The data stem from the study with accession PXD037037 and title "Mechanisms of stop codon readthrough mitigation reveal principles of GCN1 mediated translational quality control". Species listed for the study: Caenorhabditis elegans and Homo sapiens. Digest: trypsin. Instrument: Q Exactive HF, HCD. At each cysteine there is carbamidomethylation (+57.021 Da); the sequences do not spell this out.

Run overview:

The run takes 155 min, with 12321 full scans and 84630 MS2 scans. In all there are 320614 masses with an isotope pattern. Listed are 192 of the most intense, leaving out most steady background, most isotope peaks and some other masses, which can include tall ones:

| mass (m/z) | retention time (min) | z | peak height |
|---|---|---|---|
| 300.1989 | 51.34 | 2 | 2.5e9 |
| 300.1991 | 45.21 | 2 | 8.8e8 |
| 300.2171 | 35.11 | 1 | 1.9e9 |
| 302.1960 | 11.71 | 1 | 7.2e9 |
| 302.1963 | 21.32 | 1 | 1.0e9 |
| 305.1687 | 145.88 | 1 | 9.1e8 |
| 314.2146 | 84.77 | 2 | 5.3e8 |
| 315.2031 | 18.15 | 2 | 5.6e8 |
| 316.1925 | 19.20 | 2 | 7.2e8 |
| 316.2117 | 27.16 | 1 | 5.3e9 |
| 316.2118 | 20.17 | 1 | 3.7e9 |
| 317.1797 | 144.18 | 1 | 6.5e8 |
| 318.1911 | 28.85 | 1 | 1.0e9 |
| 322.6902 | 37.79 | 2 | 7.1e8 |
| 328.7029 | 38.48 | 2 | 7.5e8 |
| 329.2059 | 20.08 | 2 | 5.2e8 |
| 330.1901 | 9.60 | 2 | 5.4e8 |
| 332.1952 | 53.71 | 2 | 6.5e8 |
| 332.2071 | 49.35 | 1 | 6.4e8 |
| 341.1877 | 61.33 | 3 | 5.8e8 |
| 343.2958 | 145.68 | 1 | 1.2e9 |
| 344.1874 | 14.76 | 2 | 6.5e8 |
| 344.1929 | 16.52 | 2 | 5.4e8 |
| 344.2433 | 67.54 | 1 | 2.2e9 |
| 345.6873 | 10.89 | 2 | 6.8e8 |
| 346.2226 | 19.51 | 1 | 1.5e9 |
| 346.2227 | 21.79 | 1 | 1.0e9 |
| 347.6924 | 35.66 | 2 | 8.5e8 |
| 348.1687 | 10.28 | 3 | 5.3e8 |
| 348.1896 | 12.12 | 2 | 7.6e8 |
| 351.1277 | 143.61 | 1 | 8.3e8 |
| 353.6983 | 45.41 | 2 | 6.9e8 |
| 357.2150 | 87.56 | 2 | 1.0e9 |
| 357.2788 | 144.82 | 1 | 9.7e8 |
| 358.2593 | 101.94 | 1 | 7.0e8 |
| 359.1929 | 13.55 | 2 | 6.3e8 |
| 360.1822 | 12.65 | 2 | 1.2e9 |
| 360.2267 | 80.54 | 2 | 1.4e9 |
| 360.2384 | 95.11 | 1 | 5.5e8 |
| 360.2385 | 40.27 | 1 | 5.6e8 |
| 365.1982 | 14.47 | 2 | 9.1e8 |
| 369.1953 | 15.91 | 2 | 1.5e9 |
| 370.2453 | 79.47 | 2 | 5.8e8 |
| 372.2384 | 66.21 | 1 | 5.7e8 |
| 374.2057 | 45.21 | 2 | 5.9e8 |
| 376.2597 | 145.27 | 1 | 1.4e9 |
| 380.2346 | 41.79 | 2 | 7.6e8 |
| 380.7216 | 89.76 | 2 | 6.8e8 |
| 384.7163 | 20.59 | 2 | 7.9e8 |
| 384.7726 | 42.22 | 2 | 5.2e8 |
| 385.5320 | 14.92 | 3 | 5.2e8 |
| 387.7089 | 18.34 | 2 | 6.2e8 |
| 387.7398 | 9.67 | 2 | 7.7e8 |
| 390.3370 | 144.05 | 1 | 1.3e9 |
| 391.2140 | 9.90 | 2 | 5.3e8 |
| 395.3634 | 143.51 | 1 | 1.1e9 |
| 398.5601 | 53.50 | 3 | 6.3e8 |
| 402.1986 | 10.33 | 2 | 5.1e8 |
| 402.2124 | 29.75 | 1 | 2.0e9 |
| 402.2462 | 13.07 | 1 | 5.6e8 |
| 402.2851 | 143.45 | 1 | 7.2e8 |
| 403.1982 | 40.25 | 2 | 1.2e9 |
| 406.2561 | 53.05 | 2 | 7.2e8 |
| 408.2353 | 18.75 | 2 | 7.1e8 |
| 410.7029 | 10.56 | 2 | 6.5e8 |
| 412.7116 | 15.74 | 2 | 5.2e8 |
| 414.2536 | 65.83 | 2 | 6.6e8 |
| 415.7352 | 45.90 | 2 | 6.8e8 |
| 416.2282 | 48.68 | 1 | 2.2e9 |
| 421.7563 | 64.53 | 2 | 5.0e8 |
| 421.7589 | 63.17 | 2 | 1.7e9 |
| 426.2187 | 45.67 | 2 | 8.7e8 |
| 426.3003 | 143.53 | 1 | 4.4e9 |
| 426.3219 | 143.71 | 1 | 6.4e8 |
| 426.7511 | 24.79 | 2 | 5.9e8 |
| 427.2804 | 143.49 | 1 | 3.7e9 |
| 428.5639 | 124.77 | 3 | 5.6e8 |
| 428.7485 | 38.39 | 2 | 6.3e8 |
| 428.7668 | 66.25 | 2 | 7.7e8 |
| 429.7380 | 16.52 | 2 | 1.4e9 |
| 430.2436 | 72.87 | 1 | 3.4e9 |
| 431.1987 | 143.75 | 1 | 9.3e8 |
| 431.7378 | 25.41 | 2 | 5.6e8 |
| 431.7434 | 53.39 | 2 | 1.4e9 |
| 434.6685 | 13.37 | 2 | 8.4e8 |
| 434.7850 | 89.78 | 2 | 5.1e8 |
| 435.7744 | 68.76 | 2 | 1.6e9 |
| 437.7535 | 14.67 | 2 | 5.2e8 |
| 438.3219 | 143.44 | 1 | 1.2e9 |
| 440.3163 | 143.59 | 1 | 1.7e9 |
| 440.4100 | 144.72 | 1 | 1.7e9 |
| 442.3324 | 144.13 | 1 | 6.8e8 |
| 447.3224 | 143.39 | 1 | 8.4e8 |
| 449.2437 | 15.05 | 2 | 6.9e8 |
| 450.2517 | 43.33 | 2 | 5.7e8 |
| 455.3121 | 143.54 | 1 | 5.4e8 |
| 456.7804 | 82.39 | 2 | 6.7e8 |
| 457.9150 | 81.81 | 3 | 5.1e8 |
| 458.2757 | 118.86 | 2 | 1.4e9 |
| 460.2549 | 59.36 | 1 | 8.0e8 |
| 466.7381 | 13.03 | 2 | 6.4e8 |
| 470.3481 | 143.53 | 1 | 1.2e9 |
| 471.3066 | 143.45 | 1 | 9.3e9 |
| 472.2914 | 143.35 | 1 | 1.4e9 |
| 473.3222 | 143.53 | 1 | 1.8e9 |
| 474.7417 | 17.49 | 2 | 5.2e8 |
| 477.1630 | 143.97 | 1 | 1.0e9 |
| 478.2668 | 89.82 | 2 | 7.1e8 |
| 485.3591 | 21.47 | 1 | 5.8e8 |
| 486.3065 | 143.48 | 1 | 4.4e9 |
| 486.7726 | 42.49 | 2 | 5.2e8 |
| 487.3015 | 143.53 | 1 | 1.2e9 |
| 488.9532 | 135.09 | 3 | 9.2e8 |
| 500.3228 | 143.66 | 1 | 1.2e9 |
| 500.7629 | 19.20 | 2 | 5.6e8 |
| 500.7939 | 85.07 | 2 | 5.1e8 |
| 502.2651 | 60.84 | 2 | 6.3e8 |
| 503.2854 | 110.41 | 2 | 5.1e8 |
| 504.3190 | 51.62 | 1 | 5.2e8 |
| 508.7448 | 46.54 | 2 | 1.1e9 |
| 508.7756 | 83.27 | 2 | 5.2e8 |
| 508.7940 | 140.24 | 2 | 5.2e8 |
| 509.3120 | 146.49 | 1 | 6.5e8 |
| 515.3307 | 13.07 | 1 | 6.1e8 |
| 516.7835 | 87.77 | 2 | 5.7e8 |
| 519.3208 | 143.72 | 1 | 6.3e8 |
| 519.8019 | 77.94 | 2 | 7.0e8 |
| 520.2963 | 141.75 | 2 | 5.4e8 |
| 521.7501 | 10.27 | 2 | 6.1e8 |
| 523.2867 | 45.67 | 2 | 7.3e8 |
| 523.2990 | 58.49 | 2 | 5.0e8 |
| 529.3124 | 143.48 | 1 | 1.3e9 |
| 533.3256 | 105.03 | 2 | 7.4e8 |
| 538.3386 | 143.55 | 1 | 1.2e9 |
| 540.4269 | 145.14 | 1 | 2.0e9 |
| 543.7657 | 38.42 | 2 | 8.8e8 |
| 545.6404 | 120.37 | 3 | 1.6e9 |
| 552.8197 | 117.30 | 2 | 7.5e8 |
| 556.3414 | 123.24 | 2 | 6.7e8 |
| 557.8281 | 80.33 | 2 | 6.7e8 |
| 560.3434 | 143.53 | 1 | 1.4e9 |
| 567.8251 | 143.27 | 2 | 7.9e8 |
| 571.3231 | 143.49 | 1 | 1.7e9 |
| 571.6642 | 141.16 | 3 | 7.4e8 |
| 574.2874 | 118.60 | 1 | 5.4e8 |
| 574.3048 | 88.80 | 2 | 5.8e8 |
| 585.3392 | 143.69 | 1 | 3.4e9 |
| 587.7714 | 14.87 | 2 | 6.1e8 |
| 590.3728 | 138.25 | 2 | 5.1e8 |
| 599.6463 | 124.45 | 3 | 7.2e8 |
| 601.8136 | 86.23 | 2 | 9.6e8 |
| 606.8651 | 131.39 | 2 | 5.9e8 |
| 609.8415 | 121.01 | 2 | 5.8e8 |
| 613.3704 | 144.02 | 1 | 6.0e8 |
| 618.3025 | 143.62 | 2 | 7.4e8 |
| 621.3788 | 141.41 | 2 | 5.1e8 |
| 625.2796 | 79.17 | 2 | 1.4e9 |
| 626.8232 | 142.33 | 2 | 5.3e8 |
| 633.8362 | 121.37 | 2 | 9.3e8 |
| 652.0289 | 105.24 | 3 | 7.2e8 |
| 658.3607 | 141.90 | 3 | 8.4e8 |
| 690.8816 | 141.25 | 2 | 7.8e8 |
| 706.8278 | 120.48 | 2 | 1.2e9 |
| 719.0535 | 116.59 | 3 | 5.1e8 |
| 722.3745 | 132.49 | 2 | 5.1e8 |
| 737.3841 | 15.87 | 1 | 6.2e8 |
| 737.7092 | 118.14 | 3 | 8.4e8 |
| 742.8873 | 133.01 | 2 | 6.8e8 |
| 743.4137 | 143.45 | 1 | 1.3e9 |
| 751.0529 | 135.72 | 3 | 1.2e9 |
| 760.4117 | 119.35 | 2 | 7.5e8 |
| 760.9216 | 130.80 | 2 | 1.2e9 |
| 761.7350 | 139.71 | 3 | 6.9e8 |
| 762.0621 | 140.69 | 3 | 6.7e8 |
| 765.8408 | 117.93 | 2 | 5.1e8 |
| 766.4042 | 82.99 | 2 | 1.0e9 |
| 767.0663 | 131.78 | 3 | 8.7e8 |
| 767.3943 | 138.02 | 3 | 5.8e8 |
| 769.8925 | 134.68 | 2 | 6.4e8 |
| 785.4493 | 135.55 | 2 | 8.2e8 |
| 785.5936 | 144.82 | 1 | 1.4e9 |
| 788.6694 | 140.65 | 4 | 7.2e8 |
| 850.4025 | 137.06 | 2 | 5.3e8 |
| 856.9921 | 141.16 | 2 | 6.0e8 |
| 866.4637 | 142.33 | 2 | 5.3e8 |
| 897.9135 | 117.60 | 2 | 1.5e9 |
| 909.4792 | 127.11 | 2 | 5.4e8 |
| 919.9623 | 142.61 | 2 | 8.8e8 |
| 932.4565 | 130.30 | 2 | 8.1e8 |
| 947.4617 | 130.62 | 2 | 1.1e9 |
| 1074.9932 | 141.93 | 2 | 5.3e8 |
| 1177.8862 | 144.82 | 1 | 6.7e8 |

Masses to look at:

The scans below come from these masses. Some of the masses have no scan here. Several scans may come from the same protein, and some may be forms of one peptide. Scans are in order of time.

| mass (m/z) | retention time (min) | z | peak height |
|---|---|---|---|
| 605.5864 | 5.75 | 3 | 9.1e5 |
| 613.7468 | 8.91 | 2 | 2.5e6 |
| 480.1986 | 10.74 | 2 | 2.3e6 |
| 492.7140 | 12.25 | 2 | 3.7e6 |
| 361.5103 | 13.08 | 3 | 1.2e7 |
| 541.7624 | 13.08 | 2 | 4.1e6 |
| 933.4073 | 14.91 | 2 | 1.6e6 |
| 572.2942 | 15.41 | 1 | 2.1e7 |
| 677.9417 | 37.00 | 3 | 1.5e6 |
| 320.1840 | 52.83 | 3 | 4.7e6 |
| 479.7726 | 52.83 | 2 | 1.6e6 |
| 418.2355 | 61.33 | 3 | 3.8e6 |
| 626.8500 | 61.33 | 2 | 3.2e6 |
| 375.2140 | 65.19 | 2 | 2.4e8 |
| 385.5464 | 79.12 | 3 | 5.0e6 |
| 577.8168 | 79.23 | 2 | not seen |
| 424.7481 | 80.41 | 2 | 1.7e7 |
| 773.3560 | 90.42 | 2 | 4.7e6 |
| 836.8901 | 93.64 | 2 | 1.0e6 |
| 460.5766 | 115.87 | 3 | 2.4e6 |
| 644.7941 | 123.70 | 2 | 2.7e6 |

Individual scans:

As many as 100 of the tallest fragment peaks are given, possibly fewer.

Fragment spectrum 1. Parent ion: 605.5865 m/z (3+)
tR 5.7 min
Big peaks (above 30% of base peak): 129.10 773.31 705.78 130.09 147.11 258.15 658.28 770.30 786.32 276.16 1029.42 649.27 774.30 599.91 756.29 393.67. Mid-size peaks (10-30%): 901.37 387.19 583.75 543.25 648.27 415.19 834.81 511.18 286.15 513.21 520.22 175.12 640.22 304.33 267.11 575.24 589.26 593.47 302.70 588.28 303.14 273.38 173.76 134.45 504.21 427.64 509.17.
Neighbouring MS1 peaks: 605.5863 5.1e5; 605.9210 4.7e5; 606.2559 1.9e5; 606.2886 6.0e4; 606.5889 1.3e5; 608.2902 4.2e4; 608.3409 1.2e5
Potential peptides:
* REEQDDQQHEDEEK: 99%
Protein: ENhancer of Uncoordination (enu-3.2, Q18507)
Marked peaks:
| m/z | ion |
|---|---|
| 147.11 | y(1) |
| 276.16 | y(2) |
| 520.22 | y(4) |
| 649.27 | y(5) |
| 786.32 | y(6) |
| 393.67 | y(6)++ |
| 286.15 | b(2) |
| 415.19 | b(3) |
| 543.25 | b(4) |
| 658.28 | b(5) |
| 773.31 | b(6) |
| 901.37 | b(7) |
| 1029.42 | b(8) |
| 583.75 | b(9)++ |
| 648.27 | b(10)++ |
| 705.78 | b(11)++ |
| 770.30 | b(12)++ |
| 834.81 | b(13)++ |
| 129.10 | y(1)-H2O |
| 130.09 | y(1)-NH3 |
| 258.15 | y(2)-H2O |
| 387.19 | y(3)-H2O |
| 513.21 | y(8)-NH3++ |
| 756.29 | b(6)-NH3 |
| 575.24 | b(9)-NH3++ |
| 599.91 | precursor-NH3+++ |
| 267.11 | internal-HE |
| 511.18 | internal-HEDE |

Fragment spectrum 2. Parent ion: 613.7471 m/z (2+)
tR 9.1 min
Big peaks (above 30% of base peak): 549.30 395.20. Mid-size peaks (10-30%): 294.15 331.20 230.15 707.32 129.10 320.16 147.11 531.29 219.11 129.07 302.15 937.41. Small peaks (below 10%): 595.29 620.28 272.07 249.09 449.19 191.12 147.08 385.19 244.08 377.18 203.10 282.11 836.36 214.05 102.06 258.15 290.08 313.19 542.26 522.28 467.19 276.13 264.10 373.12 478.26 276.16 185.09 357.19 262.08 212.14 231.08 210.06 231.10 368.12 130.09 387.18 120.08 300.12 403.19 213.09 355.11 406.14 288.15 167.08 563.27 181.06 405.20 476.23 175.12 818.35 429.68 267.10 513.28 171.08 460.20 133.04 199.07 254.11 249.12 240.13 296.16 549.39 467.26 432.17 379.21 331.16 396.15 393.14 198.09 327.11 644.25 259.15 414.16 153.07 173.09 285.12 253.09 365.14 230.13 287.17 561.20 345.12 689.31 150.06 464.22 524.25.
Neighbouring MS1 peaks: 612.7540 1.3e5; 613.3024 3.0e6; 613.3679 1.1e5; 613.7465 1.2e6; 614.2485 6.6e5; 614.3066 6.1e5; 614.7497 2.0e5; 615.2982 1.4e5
Potential peptides:
* ECTESGSAEEK: 99%
Protein: CCHC-type domain-containing protein (CELE_K08D12.3, Q966I7)
Marked peaks:
| m/z | ion |
|---|---|
| 147.11 | y(1) |
| 276.16 | y(2) |
| 405.20 | y(3) |
| 476.23 | y(4) |
| 563.27 | y(5) |
| 620.28 | y(6) |
| 707.32 | y(7) |
| 836.36 | y(8) |
| 937.41 | y(9) |
| 290.08 | b(2) |
| 129.10 | y(1)-H2O |
| 130.09 | y(1)-NH3 |
| 258.15 | y(2)-H2O |
| 387.18 | y(3)-H2O |
| 689.31 | y(7)-H2O |
| 818.35 | y(8)-H2O |
| 460.20 | y(9)-H2O++ |
| 272.07 | b(2)-H2O |
| 373.12 | b(3)-H2O |
| 102.06 | a(1) |
| 262.08 | a(2) |
| 133.04 | imm C(cam) |

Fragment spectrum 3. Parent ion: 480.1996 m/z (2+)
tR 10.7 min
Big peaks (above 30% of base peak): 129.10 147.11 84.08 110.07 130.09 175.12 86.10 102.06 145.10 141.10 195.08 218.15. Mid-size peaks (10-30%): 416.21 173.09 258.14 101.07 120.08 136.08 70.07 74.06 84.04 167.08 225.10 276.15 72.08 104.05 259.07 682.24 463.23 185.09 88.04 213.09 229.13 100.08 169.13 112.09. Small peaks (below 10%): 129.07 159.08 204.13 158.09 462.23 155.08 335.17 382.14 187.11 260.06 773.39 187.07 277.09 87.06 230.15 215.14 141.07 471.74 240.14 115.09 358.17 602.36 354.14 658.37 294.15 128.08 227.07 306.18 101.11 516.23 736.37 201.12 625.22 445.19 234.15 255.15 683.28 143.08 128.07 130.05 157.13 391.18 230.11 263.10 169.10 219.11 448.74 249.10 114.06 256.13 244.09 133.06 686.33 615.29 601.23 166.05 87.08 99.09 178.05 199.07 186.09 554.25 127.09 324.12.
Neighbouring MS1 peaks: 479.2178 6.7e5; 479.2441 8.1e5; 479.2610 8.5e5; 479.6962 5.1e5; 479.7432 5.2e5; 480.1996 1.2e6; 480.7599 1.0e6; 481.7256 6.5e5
Potential peptides:
* [+42.0106]-SDHQDGMK: 99%
Protein: Splicing factor U2AF 65 kDa subunit (uaf-1, P90978)
Marked peaks:
| m/z | ion |
|---|---|
| 147.11 | y(1) |
| 335.17 | y(3) |
| 358.17 | y(6)++ |
| 130.05 | b(1) |
| 382.14 | b(3) |
| 625.22 | b(5) |
| 682.24 | b(6) |
| 129.10 | y(1)-H2O |
| 130.09 | y(1)-NH3 |
| 227.07 | b(2)-H2O |
| 102.06 | a(1) |
| 354.14 | a(3) |
| 84.04 | imm Q-NH3 |
| 84.08 | imm K-NH3 |
| 88.04 | imm D |
| 101.07 | imm Q |
| 101.11 | imm K |
| 104.05 | imm M |
| 110.07 | imm H |

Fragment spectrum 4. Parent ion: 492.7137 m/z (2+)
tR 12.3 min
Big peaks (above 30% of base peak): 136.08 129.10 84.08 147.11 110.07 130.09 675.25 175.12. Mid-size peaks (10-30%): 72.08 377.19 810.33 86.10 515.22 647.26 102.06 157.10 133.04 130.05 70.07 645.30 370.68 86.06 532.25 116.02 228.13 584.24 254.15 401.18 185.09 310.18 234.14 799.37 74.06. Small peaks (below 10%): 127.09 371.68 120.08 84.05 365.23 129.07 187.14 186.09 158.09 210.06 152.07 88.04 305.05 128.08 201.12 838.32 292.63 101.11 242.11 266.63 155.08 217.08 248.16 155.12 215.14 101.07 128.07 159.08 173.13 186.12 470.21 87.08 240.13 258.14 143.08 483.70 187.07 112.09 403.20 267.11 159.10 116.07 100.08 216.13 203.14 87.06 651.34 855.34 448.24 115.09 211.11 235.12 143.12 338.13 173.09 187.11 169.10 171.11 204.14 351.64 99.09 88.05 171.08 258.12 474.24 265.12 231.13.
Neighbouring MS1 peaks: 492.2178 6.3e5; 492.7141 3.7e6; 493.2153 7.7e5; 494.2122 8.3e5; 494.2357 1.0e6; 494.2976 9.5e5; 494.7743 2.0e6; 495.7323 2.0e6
Potential peptides:
* [+42.0106]-SDRNCYK: 99%
Protein: CCHC-type domain-containing protein (CELE_K08D12.3, Q966I7)
Marked peaks:
| m/z | ion |
|---|---|
| 147.11 | y(1) |
| 310.18 | y(2) |
| 470.21 | y(3) |
| 584.24 | y(4) |
| 292.63 | y(4)++ |
| 370.68 | y(5)++ |
| 130.05 | b(1) |
| 401.18 | b(3) |
| 515.22 | b(4) |
| 258.12 | b(4)++ |
| 675.25 | b(5) |
| 338.13 | b(5)++ |
| 838.32 | b(6) |
| 129.10 | y(1)-H2O |
| 130.09 | y(1)-NH3 |
| 102.06 | a(1) |
| 217.08 | a(2) |
| 647.26 | a(5) |
| 810.33 | a(6) |
| 483.70 | precursor-H2O++ |
| 84.08 | imm K-NH3 |
| 87.06 | imm N |
| 88.04 | imm D |
| 101.11 | imm K |
| 112.09 | imm R-NH3 |
| 133.04 | imm C(cam) |
| 136.08 | imm Y |

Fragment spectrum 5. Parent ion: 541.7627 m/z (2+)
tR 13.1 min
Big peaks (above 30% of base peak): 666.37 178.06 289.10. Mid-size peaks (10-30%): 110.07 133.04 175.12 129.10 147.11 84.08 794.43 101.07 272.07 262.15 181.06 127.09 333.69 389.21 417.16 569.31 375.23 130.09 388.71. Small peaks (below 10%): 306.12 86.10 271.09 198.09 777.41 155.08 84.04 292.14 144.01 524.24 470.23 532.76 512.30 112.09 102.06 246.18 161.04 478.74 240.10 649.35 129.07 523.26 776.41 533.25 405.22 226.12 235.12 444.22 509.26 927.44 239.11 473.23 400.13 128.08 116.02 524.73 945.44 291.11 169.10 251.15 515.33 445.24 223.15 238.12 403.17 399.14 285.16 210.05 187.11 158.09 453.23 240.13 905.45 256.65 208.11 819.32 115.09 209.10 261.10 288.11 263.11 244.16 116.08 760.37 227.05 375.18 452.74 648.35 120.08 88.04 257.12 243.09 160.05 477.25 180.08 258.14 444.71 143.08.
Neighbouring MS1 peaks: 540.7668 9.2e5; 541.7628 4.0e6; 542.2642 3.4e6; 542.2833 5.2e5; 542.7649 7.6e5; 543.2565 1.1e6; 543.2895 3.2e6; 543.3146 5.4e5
Potential peptides:
* CQQPGHISR: 99%
Protein: CCHC-type domain-containing protein (CELE_K08D12.3, Q966I7)
Marked peaks:
| m/z | ion |
|---|---|
| 175.12 | y(1) |
| 262.15 | y(2) |
| 375.23 | y(3) |
| 512.30 | y(4) |
| 256.65 | y(4)++ |
| 569.31 | y(5) |
| 285.16 | y(5)++ |
| 666.37 | y(6) |
| 333.69 | y(6)++ |
| 794.43 | y(7) |
| 289.10 | b(2) |
| 417.16 | b(3) |
| 158.09 | y(1)-NH3 |
| 648.35 | y(6)-H2O |
| 649.35 | y(6)-NH3 |
| 777.41 | y(7)-NH3 |
| 388.71 | y(7)-H2O++ |
| 389.21 | y(7)-NH3++ |
| 452.74 | y(8)-H2O++ |
| 453.23 | y(8)-NH3++ |
| 271.09 | b(2)-H2O |
| 272.07 | b(2)-NH3 |
| 399.14 | b(3)-H2O |
| 400.13 | b(3)-NH3 |
| 133.04 | a(1) |
| 261.10 | a(2) |
| 532.76 | precursor-H2O++ |
| 533.25 | precursor-NH3++ |
| 127.09 | internal-PG-CO |
| 155.08 | internal-PG |
| 223.15 | internal-HI-CO |
| 226.12 | internal-QP |
| 251.15 | internal-HI |
| 257.12 | internal-QQ |
| 292.14 | internal-PGH |
| 84.04 | imm Q-NH3 |
| 86.10 | imm L/I |
| 101.07 | imm Q |
| 110.07 | imm H |
| 112.09 | imm R-NH3 |

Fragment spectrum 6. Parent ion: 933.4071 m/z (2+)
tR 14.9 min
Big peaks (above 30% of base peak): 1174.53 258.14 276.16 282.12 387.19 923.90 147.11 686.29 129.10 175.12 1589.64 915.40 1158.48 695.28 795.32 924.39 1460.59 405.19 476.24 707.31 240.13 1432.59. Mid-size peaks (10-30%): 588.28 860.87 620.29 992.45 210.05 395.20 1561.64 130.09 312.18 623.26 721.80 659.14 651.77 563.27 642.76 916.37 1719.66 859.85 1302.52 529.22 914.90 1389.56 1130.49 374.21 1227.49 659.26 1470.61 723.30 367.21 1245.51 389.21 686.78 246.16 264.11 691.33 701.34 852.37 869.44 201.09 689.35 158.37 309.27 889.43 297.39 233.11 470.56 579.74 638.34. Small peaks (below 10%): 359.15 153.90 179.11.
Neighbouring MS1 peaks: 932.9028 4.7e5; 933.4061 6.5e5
Potential peptides:
* SGHISRECTESGSAEEK picked at isotope +2: 90%
Protein: CCHC-type domain-containing protein (CELE_K08D12.3, Q966I7)
Marked peaks:
| m/z | ion |
|---|---|
| 147.11 | y(1) |
| 276.16 | y(2) |
| 405.19 | y(3) |
| 476.24 | y(4) |
| 563.27 | y(5) |
| 620.29 | y(6) |
| 707.31 | y(7) |
| 282.12 | b(3) |
| 395.20 | b(4) |
| 638.34 | b(6) |
| 129.10 | y(1)-H2O |
| 130.09 | y(1)-NH3 |
| 258.14 | y(2)-H2O |
| 387.19 | y(3)-H2O |
| 264.11 | b(3)-H2O |
| 1227.49 | b(11)-NH3 |
| 642.76 | b(12)-NH3++ |
| 686.29 | b(13)-NH3++ |
| 721.80 | b(14)-NH3++ |
| 923.90 | precursor-NH3++ |

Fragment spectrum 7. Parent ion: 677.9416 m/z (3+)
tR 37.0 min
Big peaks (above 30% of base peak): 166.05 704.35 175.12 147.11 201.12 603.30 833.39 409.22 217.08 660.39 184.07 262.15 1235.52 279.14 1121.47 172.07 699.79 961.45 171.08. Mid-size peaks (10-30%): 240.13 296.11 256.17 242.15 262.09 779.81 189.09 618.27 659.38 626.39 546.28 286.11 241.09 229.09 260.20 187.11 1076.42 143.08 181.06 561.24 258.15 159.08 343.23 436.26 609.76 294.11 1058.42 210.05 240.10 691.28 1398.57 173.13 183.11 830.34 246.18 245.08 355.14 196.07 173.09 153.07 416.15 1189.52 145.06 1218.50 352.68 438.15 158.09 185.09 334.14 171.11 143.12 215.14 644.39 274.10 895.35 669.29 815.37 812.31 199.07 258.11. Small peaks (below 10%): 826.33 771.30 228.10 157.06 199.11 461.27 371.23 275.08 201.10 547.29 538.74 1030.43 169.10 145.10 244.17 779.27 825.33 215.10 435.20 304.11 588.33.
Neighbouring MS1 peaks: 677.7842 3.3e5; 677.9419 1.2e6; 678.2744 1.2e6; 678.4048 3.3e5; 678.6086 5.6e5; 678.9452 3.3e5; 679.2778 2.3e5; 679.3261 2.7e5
Potential peptides:
* GGGGGSTCYNCQETGHFSR: 99%
Protein: CCHC-type domain-containing protein (CELE_K08D12.3, Q966I7)
Marked peaks:
| m/z | ion |
|---|---|
| 175.12 | y(1) |
| 262.15 | y(2) |
| 409.22 | y(3) |
| 546.28 | y(4) |
| 603.30 | y(5) |
| 704.35 | y(6) |
| 352.68 | y(6)++ |
| 833.39 | y(7) |
| 961.45 | y(8) |
| 1121.47 | y(9) |
| 561.24 | y(9)++ |
| 1235.52 | y(10) |
| 618.27 | y(10)++ |
| 1398.57 | y(11) |
| 699.79 | y(11)++ |
| 779.81 | y(12)++ |
| 830.34 | y(13)++ |
| 172.07 | b(3) |
| 229.09 | b(4) |
| 286.11 | b(5) |
| 158.09 | y(1)-NH3 |
| 815.37 | y(7)-H2O |
| 1218.50 | y(10)-NH3 |
| 609.76 | y(10)-NH3++ |
| 691.28 | y(11)-NH3++ |
| 771.30 | y(12)-NH3++ |
| 355.14 | b(6)-H2O |
| 779.27 | b(9)-H2O |

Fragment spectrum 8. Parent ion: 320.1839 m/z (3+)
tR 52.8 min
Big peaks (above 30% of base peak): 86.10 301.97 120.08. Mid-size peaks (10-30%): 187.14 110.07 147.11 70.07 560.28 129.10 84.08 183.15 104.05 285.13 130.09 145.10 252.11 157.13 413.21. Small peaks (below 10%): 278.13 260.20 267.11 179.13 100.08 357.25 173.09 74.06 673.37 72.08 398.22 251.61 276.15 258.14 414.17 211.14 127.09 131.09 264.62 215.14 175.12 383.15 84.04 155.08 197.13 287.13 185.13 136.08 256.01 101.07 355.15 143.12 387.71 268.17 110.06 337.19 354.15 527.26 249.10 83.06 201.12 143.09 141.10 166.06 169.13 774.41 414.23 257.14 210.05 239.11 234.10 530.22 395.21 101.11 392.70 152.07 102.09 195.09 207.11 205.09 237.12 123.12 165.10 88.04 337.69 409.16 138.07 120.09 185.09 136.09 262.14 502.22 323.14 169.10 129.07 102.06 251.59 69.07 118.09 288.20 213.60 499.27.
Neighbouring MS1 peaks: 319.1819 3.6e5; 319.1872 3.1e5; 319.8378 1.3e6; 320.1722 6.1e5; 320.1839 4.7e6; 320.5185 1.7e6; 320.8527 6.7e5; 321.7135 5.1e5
Potential peptides:
* LATLFHEK: 99%
Protein: NEDD8-activating enzyme E1 regulatory subunit (ula-1, Q18217)
Marked peaks:
| m/z | ion |
|---|---|
| 147.11 | y(1) |
| 74.06 | y(1)++ |
| 276.15 | y(2) |
| 413.21 | y(3) |
| 207.11 | y(3)++ |
| 560.28 | y(4) |
| 673.37 | y(5) |
| 337.19 | y(5)++ |
| 774.41 | y(6) |
| 387.71 | y(6)++ |
| 185.13 | b(2) |
| 129.10 | y(1)-H2O |
| 130.09 | y(1)-NH3 |
| 258.14 | y(2)-H2O |
| 395.21 | y(3)-H2O |
| 414.23 | y(7)-H2O++ |
| 268.17 | b(3)-H2O |
| 157.13 | a(2) |
| 145.10 | internal-AT-CO |
| 155.08 | internal-AT-H2O |
| 173.09 | internal-AT |
| 187.14 | internal-TL-CO |
| 197.13 | internal-TL-H2O |
| 215.14 | internal-TL |
| 239.11 | internal-HE-CO |
| 249.10 | internal-HE-H2O |
| 257.14 | internal-FH-CO |
| 267.11 | internal-HE |
| 285.13 | internal-FH |
| 398.22 | internal-LFH |
| 527.26 | internal-LFHE |
| 84.04 | imm E-H2O |
| 84.08 | imm K-NH3 |
| 86.10 | imm L/I |
| 101.11 | imm K |
| 102.06 | imm E |
| 110.07 | imm H |
| 120.08 | imm F |
Further peaks fit a co-eluting peptide: GGHMFAPLK (3+), giving b(3) 252.11, y(2) 260.20, y(3) 357.25, b(4) 383.15, b(5) 530.22

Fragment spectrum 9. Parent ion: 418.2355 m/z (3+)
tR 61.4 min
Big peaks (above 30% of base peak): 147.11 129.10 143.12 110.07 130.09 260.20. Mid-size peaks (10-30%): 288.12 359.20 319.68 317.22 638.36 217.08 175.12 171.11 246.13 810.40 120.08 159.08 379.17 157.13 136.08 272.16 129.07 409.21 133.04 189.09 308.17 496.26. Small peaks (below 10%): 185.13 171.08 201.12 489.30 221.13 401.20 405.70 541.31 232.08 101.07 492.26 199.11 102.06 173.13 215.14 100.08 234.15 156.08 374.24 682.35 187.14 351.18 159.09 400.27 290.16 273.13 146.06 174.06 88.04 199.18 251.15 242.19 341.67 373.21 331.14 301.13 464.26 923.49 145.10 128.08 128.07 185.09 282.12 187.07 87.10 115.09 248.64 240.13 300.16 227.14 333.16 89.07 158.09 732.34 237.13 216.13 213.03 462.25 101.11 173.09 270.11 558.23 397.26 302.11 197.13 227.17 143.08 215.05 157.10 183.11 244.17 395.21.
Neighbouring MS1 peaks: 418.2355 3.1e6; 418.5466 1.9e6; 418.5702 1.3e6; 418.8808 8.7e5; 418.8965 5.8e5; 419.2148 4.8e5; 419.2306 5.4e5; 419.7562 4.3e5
Potential peptides:
* TDALLTPGSHIK: 99%
Protein: ENhancer of Uncoordination (enu-3.2, Q18507)
Marked peaks:
| m/z | ion |
|---|---|
| 147.11 | y(1) |
| 260.20 | y(2) |
| 397.26 | y(3) |
| 541.31 | y(5) |
| 638.36 | y(6) |
| 319.68 | y(6)++ |
| 217.08 | b(2) |
| 288.12 | b(3) |
| 401.20 | b(4) |
| 129.10 | y(1)-H2O |
| 130.09 | y(1)-NH3 |
| 242.19 | y(2)-H2O |
| 270.11 | b(3)-H2O |
| 189.09 | a(2) |
| 373.21 | a(4) |
| 282.12 | internal-GSH |
| 300.16 | internal-DAL |
| 379.17 | internal-PGSH |
| 395.21 | internal-GSHI |
| 492.26 | internal-PGSHI |
| 88.04 | imm D |
| 101.11 | imm K |
| 110.07 | imm H |
Further peaks fit a co-eluting peptide: VACIGAWHPSR (3+), giving b(2) 171.11, y(1) 175.12, b(3) 331.14, y(3) 359.20, y(4) 496.26, y(5) 682.35, y(7) 810.40

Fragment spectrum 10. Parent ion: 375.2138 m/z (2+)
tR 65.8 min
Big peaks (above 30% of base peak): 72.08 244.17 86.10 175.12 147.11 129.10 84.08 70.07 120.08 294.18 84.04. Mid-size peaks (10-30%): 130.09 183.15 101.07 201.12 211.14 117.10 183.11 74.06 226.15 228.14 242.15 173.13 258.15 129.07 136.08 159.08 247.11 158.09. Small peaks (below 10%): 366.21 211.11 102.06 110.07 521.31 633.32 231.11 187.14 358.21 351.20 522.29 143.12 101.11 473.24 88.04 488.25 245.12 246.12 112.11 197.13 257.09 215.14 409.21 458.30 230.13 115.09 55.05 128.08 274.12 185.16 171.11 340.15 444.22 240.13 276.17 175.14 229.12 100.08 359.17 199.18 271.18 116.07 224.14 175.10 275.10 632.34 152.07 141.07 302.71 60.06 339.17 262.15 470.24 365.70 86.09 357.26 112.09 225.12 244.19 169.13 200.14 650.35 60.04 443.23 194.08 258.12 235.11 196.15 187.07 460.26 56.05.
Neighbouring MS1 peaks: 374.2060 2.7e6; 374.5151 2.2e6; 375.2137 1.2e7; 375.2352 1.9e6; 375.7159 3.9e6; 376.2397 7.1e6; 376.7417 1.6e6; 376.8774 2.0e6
Potential peptides:
* VAGDIFK: 55%
* another sequence or form: 45%
Protein: Sodium-dependent phosphate transport protein 2C (SLC34A3, Q8N130, Homo sapiens) (or a close relative), if the peptide is right
Marked peaks:
| m/z | ion |
|---|---|
| 147.11 | y(1) |
| 294.18 | y(2) |
| 522.29 | y(4) |
| 650.35 | y(6) |
| 171.11 | b(2) |
| 228.14 | b(3) |
| 129.10 | y(1)-H2O |
| 130.09 | y(1)-NH3 |
| 276.17 | y(2)-H2O |
| 632.34 | y(6)-H2O |
| 633.32 | y(6)-NH3 |
| 143.12 | a(2) |
| 200.14 | a(3) |
| 366.21 | precursor-H2O++ |
| 72.08 | imm V |
| 84.08 | imm K-NH3 |
| 86.10 | imm L/I |
| 88.04 | imm D |
| 101.11 | imm K |
| 120.08 | imm F |

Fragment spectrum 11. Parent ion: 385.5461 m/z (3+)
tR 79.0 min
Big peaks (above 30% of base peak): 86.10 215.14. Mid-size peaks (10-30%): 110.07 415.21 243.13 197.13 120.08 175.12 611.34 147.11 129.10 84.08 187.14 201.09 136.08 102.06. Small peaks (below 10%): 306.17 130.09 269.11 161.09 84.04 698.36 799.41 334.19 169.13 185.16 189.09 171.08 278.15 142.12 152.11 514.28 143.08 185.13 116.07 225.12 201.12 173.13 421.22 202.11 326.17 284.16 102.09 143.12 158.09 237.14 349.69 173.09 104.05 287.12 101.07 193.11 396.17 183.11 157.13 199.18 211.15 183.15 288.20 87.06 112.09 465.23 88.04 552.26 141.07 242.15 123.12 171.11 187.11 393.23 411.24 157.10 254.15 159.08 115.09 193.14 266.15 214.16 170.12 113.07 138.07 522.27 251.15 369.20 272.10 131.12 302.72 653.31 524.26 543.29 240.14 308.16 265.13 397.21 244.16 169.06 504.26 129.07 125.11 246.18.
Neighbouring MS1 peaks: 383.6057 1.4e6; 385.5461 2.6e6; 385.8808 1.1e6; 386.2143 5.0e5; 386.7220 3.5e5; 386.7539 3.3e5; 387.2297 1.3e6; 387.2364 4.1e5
Potential peptides:
* LELTSPVHMK: 99%
Protein: ENhancer of Uncoordination (enu-3.2, Q18507)
Marked peaks:
| m/z | ion |
|---|---|
| 147.11 | y(1) |
| 278.15 | y(2) |
| 415.21 | y(3) |
| 514.28 | y(4) |
| 611.34 | y(5) |
| 306.17 | y(5)++ |
| 698.36 | y(6) |
| 349.69 | y(6)++ |
| 799.41 | y(7) |
| 243.13 | b(2) |
| 129.10 | y(1)-H2O |
| 130.09 | y(1)-NH3 |
| 225.12 | b(2)-H2O |
| 215.14 | a(2) |
| 161.09 | internal-TS-CO |
| 169.13 | internal-PV-CO |
| 171.08 | internal-TS-H2O |
| 189.09 | internal-TS |
| 197.13 | internal-PV |
| 237.14 | internal-VH |
| 266.15 | internal-SPV-H2O |
| 269.11 | internal-HM |
| 284.16 | internal-SPV |
| 334.19 | internal-PVH |
| 421.22 | internal-SPVH |
| 465.23 | internal-PVHM |
| 84.04 | imm E-H2O |
| 84.08 | imm K-NH3 |
| 86.10 | imm L/I |
| 102.06 | imm E |
| 104.05 | imm M |
| 110.07 | imm H |

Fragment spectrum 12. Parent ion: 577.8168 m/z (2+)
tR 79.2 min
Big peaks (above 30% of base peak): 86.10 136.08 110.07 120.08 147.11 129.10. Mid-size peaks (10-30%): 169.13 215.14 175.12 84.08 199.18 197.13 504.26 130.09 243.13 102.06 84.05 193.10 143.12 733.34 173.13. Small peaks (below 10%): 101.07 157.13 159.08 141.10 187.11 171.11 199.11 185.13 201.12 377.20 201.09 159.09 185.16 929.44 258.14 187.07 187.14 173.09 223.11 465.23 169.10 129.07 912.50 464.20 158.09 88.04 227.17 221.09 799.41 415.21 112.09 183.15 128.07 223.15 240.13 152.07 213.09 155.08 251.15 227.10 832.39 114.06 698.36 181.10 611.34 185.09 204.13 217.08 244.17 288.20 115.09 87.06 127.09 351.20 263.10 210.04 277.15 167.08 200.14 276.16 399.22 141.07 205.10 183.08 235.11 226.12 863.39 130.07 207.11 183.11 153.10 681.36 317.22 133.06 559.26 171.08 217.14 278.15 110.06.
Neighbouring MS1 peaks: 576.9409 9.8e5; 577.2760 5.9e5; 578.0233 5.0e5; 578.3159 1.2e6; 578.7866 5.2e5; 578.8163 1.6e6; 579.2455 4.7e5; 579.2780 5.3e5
The same neutral mass as scan 11, in a different charge state and at about the same time. The peaks in common include that scan's b(2), y(1), y(2), y(3), y(5), y(6) and y(7).
Potential peptides:
* LELTSPVHMK: 99%
Protein: ENhancer of Uncoordination (enu-3.2, Q18507)
Marked peaks:
| m/z | ion |
|---|---|
| 147.11 | y(1) |
| 278.15 | y(2) |
| 415.21 | y(3) |
| 611.34 | y(5) |
| 698.36 | y(6) |
| 799.41 | y(7) |
| 912.50 | y(8) |
| 243.13 | b(2) |
| 129.10 | y(1)-H2O |
| 130.09 | y(1)-NH3 |
| 215.14 | a(2) |
| 399.22 | internal-LTSP |
| 465.23 | internal-PVHM |
| 84.05 | imm E-H2O |
| 84.08 | imm K-NH3 |
| 86.10 | imm L/I |
| 102.06 | imm E |
| 110.07 | imm H |

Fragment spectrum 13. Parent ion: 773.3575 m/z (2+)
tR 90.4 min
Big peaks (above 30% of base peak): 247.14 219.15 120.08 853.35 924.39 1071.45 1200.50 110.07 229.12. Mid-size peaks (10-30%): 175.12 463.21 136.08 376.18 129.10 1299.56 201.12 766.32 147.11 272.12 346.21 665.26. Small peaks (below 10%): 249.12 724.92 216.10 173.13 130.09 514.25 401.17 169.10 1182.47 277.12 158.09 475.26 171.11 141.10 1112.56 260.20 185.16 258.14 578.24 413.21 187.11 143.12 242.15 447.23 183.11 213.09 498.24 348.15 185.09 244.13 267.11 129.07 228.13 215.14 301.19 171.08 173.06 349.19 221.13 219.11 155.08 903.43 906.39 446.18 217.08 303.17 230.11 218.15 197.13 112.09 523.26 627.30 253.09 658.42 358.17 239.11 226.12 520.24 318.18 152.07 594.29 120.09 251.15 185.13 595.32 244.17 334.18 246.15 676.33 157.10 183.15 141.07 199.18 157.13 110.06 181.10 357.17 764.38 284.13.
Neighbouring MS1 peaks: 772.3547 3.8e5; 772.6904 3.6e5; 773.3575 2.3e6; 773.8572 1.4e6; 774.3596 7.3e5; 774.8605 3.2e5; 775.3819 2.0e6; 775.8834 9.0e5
Potential peptides:
* VFVEFASTSDCQR: 99%
Protein: Splicing factor U2AF 65 kDa subunit (uaf-1, P90978)
Marked peaks:
| m/z | ion |
|---|---|
| 175.12 | y(1) |
| 303.17 | y(2) |
| 463.21 | y(3) |
| 578.24 | y(4) |
| 665.26 | y(5) |
| 766.32 | y(6) |
| 853.35 | y(7) |
| 924.39 | y(8) |
| 1071.45 | y(9) |
| 1200.50 | y(10) |
| 1299.56 | y(11) |
| 247.14 | b(2) |
| 346.21 | b(3) |
| 475.26 | b(4) |
| 158.09 | y(1)-NH3 |
| 446.18 | y(3)-NH3 |
| 219.15 | a(2) |
| 201.12 | internal-VE-CO |
| 219.11 | internal-FA |
| 229.12 | internal-VE |
| 249.12 | internal-EF-CO |
| 277.12 | internal-EF |
| 348.15 | internal-EFA |
| 358.17 | internal-FVE-H2O |
| 376.18 | internal-FVE |
| 447.23 | internal-VEFA |
| 523.26 | internal-FVEF |
| 112.09 | imm R-NH3 |
| 120.08 | imm F |

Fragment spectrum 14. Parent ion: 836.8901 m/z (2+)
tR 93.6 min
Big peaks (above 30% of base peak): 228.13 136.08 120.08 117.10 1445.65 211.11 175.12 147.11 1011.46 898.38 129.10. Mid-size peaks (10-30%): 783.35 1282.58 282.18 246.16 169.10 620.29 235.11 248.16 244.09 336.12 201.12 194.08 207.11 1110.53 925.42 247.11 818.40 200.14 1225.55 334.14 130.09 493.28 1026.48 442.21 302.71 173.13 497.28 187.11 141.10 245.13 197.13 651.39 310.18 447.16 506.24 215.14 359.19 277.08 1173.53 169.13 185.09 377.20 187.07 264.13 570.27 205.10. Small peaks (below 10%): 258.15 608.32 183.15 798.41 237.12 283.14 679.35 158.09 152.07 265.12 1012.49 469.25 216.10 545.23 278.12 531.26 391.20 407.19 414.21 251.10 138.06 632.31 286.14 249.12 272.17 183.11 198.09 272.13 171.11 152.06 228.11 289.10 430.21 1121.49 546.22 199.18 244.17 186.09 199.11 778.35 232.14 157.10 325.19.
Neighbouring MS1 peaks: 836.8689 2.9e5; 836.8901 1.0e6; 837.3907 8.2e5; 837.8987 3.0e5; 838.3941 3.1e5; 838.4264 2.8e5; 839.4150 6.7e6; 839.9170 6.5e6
Potential peptides:
* VQYGDVLDYNEETK: 99%
Protein: NEDD8-activating enzyme E1 regulatory subunit (ula-1, Q18217)
Marked peaks:
| m/z | ion |
|---|---|
| 147.11 | y(1) |
| 248.16 | y(2) |
| 377.20 | y(3) |
| 506.24 | y(4) |
| 620.29 | y(5) |
| 783.35 | y(6) |
| 898.38 | y(7) |
| 1011.46 | y(8) |
| 1110.53 | y(9) |
| 1225.55 | y(10) |
| 1282.58 | y(11) |
| 1445.65 | y(12) |
| 228.13 | b(2) |
| 391.20 | b(3) |
| 129.10 | y(1)-H2O |
| 130.09 | y(1)-NH3 |
| 359.19 | y(3)-H2O |
| 778.35 | y(13)-H2O++ |
| 211.11 | b(2)-NH3 |
| 430.21 | b(4)-H2O |
| 545.23 | b(5)-H2O |
| 546.22 | b(5)-NH3 |
| 200.14 | a(2) |
| 272.13 | internal-GDV |
| 336.12 | internal-YGD |
| 136.08 | imm Y |

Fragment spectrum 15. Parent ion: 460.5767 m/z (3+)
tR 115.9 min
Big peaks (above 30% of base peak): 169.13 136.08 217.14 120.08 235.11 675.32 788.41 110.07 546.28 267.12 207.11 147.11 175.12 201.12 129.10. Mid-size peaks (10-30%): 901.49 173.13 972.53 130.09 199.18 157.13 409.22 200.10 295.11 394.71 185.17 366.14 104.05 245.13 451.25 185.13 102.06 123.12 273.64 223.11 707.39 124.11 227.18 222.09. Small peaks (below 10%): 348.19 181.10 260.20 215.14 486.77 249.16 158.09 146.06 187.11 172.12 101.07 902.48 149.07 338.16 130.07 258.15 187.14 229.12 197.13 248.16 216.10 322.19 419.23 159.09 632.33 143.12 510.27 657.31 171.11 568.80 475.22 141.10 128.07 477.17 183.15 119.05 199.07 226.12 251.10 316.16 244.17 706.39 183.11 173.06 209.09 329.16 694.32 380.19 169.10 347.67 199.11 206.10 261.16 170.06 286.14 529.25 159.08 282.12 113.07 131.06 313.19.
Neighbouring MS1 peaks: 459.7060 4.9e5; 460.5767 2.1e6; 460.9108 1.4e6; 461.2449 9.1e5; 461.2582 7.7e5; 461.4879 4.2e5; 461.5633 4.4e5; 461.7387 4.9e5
Potential peptides:
* IMYALLEHSFR: 99%
Protein: Glycine--tRNA ligase (gars-1, Q10039)
Marked peaks:
| m/z | ion |
|---|---|
| 175.12 | y(1) |
| 322.19 | y(2) |
| 409.22 | y(3) |
| 546.28 | y(4) |
| 273.64 | y(4)++ |
| 675.32 | y(5) |
| 338.16 | y(5)++ |
| 788.41 | y(6) |
| 394.71 | y(6)++ |
| 901.49 | y(7) |
| 451.25 | y(7)++ |
| 972.53 | y(8) |
| 486.77 | y(8)++ |
| 245.13 | b(2) |
| 158.09 | y(1)-NH3 |
| 529.25 | y(4)-NH3 |
| 657.31 | y(5)-H2O |
| 329.16 | y(5)-H2O++ |
| 217.14 | a(2) |
| 157.13 | internal-AL-CO |
| 185.13 | internal-AL |
| 199.18 | internal-LL-CO |
| 207.11 | internal-YA-CO |
| 227.18 | internal-LL |
| 235.11 | internal-YA |
| 267.12 | internal-MY-CO |
| 295.11 | internal-MY |
| 348.19 | internal-YAL |
| 380.19 | internal-LEH |
| 102.06 | imm E |
| 104.05 | imm M |
| 110.07 | imm H |
| 120.08 | imm F |
| 136.08 | imm Y |

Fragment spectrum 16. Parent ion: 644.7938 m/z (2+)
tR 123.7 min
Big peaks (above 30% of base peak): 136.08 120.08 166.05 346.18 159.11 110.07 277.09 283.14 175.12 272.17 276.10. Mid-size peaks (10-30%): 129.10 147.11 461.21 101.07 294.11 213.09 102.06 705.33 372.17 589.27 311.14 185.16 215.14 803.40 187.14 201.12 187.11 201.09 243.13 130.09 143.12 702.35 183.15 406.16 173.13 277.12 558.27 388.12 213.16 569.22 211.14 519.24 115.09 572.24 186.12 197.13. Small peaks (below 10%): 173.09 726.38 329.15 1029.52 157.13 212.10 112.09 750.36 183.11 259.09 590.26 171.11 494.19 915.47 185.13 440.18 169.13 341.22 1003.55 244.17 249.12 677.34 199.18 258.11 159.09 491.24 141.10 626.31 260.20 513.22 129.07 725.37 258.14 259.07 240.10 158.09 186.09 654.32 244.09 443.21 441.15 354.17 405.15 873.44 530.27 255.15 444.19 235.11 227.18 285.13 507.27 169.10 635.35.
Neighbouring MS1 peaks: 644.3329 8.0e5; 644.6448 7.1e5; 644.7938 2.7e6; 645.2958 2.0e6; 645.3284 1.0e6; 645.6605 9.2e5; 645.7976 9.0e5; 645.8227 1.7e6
Potential peptides:
* YFEELIAEQM[+15.9949]: 99%
Protein: ENhancer of Uncoordination (enu-3.2, Q18507)
Marked peaks:
| m/z | ion |
|---|---|
| 166.05 | y(1) |
| 294.11 | y(2) |
| 494.19 | y(4) |
| 311.14 | b(2) |
| 440.18 | b(3) |
| 569.22 | b(4) |
| 276.10 | y(2)-H2O |
| 277.09 | y(2)-NH3 |
| 405.15 | y(3)-H2O |
| 589.27 | y(5)-H2O |
| 702.35 | y(6)-H2O |
| 283.14 | a(2) |
| 329.15 | internal-AEQ |
| 406.16 | internal-FEE |
| 101.07 | imm Q |
| 102.06 | imm E |
| 120.08 | imm F |
| 136.08 | imm Y |

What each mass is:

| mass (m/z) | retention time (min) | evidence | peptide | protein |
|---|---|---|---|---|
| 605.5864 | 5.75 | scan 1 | REEQDDQQHEDEEK | enu-3.2 |
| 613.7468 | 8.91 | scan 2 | ECTESGSAEEK | CCHC-type domain-containing protein (Q966I7) |
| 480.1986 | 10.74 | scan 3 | [+42.0106]-SDHQDGMK | uaf-1 |
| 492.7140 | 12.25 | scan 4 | [+42.0106]-SDRNCYK | CCHC-type domain-containing protein (Q966I7) |
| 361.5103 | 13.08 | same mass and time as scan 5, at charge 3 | CQQPGHISR | CCHC-type domain-containing protein (Q966I7) |
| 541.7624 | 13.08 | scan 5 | CQQPGHISR | CCHC-type domain-containing protein (Q966I7) |
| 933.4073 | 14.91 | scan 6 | SGHISRECTESGSAEEK picked at isotope +2 | CCHC-type domain-containing protein (Q966I7) |
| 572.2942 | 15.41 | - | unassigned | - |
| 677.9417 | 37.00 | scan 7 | GGGGGSTCYNCQETGHFSR | CCHC-type domain-containing protein (Q966I7) |
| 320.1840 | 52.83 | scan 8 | LATLFHEK | ula-1 |
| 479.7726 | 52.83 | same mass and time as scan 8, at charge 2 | LATLFHEK | ula-1 |
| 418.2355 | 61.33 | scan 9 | TDALLTPGSHIK | enu-3.2 |
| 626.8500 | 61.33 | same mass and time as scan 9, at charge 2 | TDALLTPGSHIK | enu-3.2 |
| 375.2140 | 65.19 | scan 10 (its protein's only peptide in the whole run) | VAGDIFK (uncertain) | SLC34A3 (or a close relative), if the peptide is right (rests on one peptide) |
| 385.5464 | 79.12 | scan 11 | LELTSPVHMK | enu-3.2 |
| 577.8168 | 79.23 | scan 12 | LELTSPVHMK | enu-3.2 |
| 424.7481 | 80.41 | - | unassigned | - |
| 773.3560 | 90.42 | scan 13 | VFVEFASTSDCQR | uaf-1 |
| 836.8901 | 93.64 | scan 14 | VQYGDVLDYNEETK | ula-1 |
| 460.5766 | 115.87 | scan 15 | IMYALLEHSFR | gars-1 |
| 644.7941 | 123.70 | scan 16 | YFEELIAEQM[+15.9949] | enu-3.2 |

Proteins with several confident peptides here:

- Scans 1, 9, 11, 12 and 16: 4 peptides of ENhancer of Uncoordination (enu-3.2, Q18507). These scans cover residues 141-150, 155-168, 325-334 and 360-371 of its 462 residues.
- Scans 2, 4, 5, 6 and 7: 5 peptides of CCHC-type domain-containing protein (CELE_K08D12.3, Q966I7). These scans cover residues 2-17, 30-48 and 115-131 of its 151 residues.
- Scans 3 and 13: 2 peptides of Splicing factor U2AF 65 kDa subunit (uaf-1, P90978). These scans cover residues 2-9 and 454-466 of its 496 residues.
- Scans 8 and 14: 2 peptides of NEDD8-activating enzyme E1 regulatory subunit (ula-1, Q18217). These scans cover residues 337-344 and 386-399 of its 541 residues.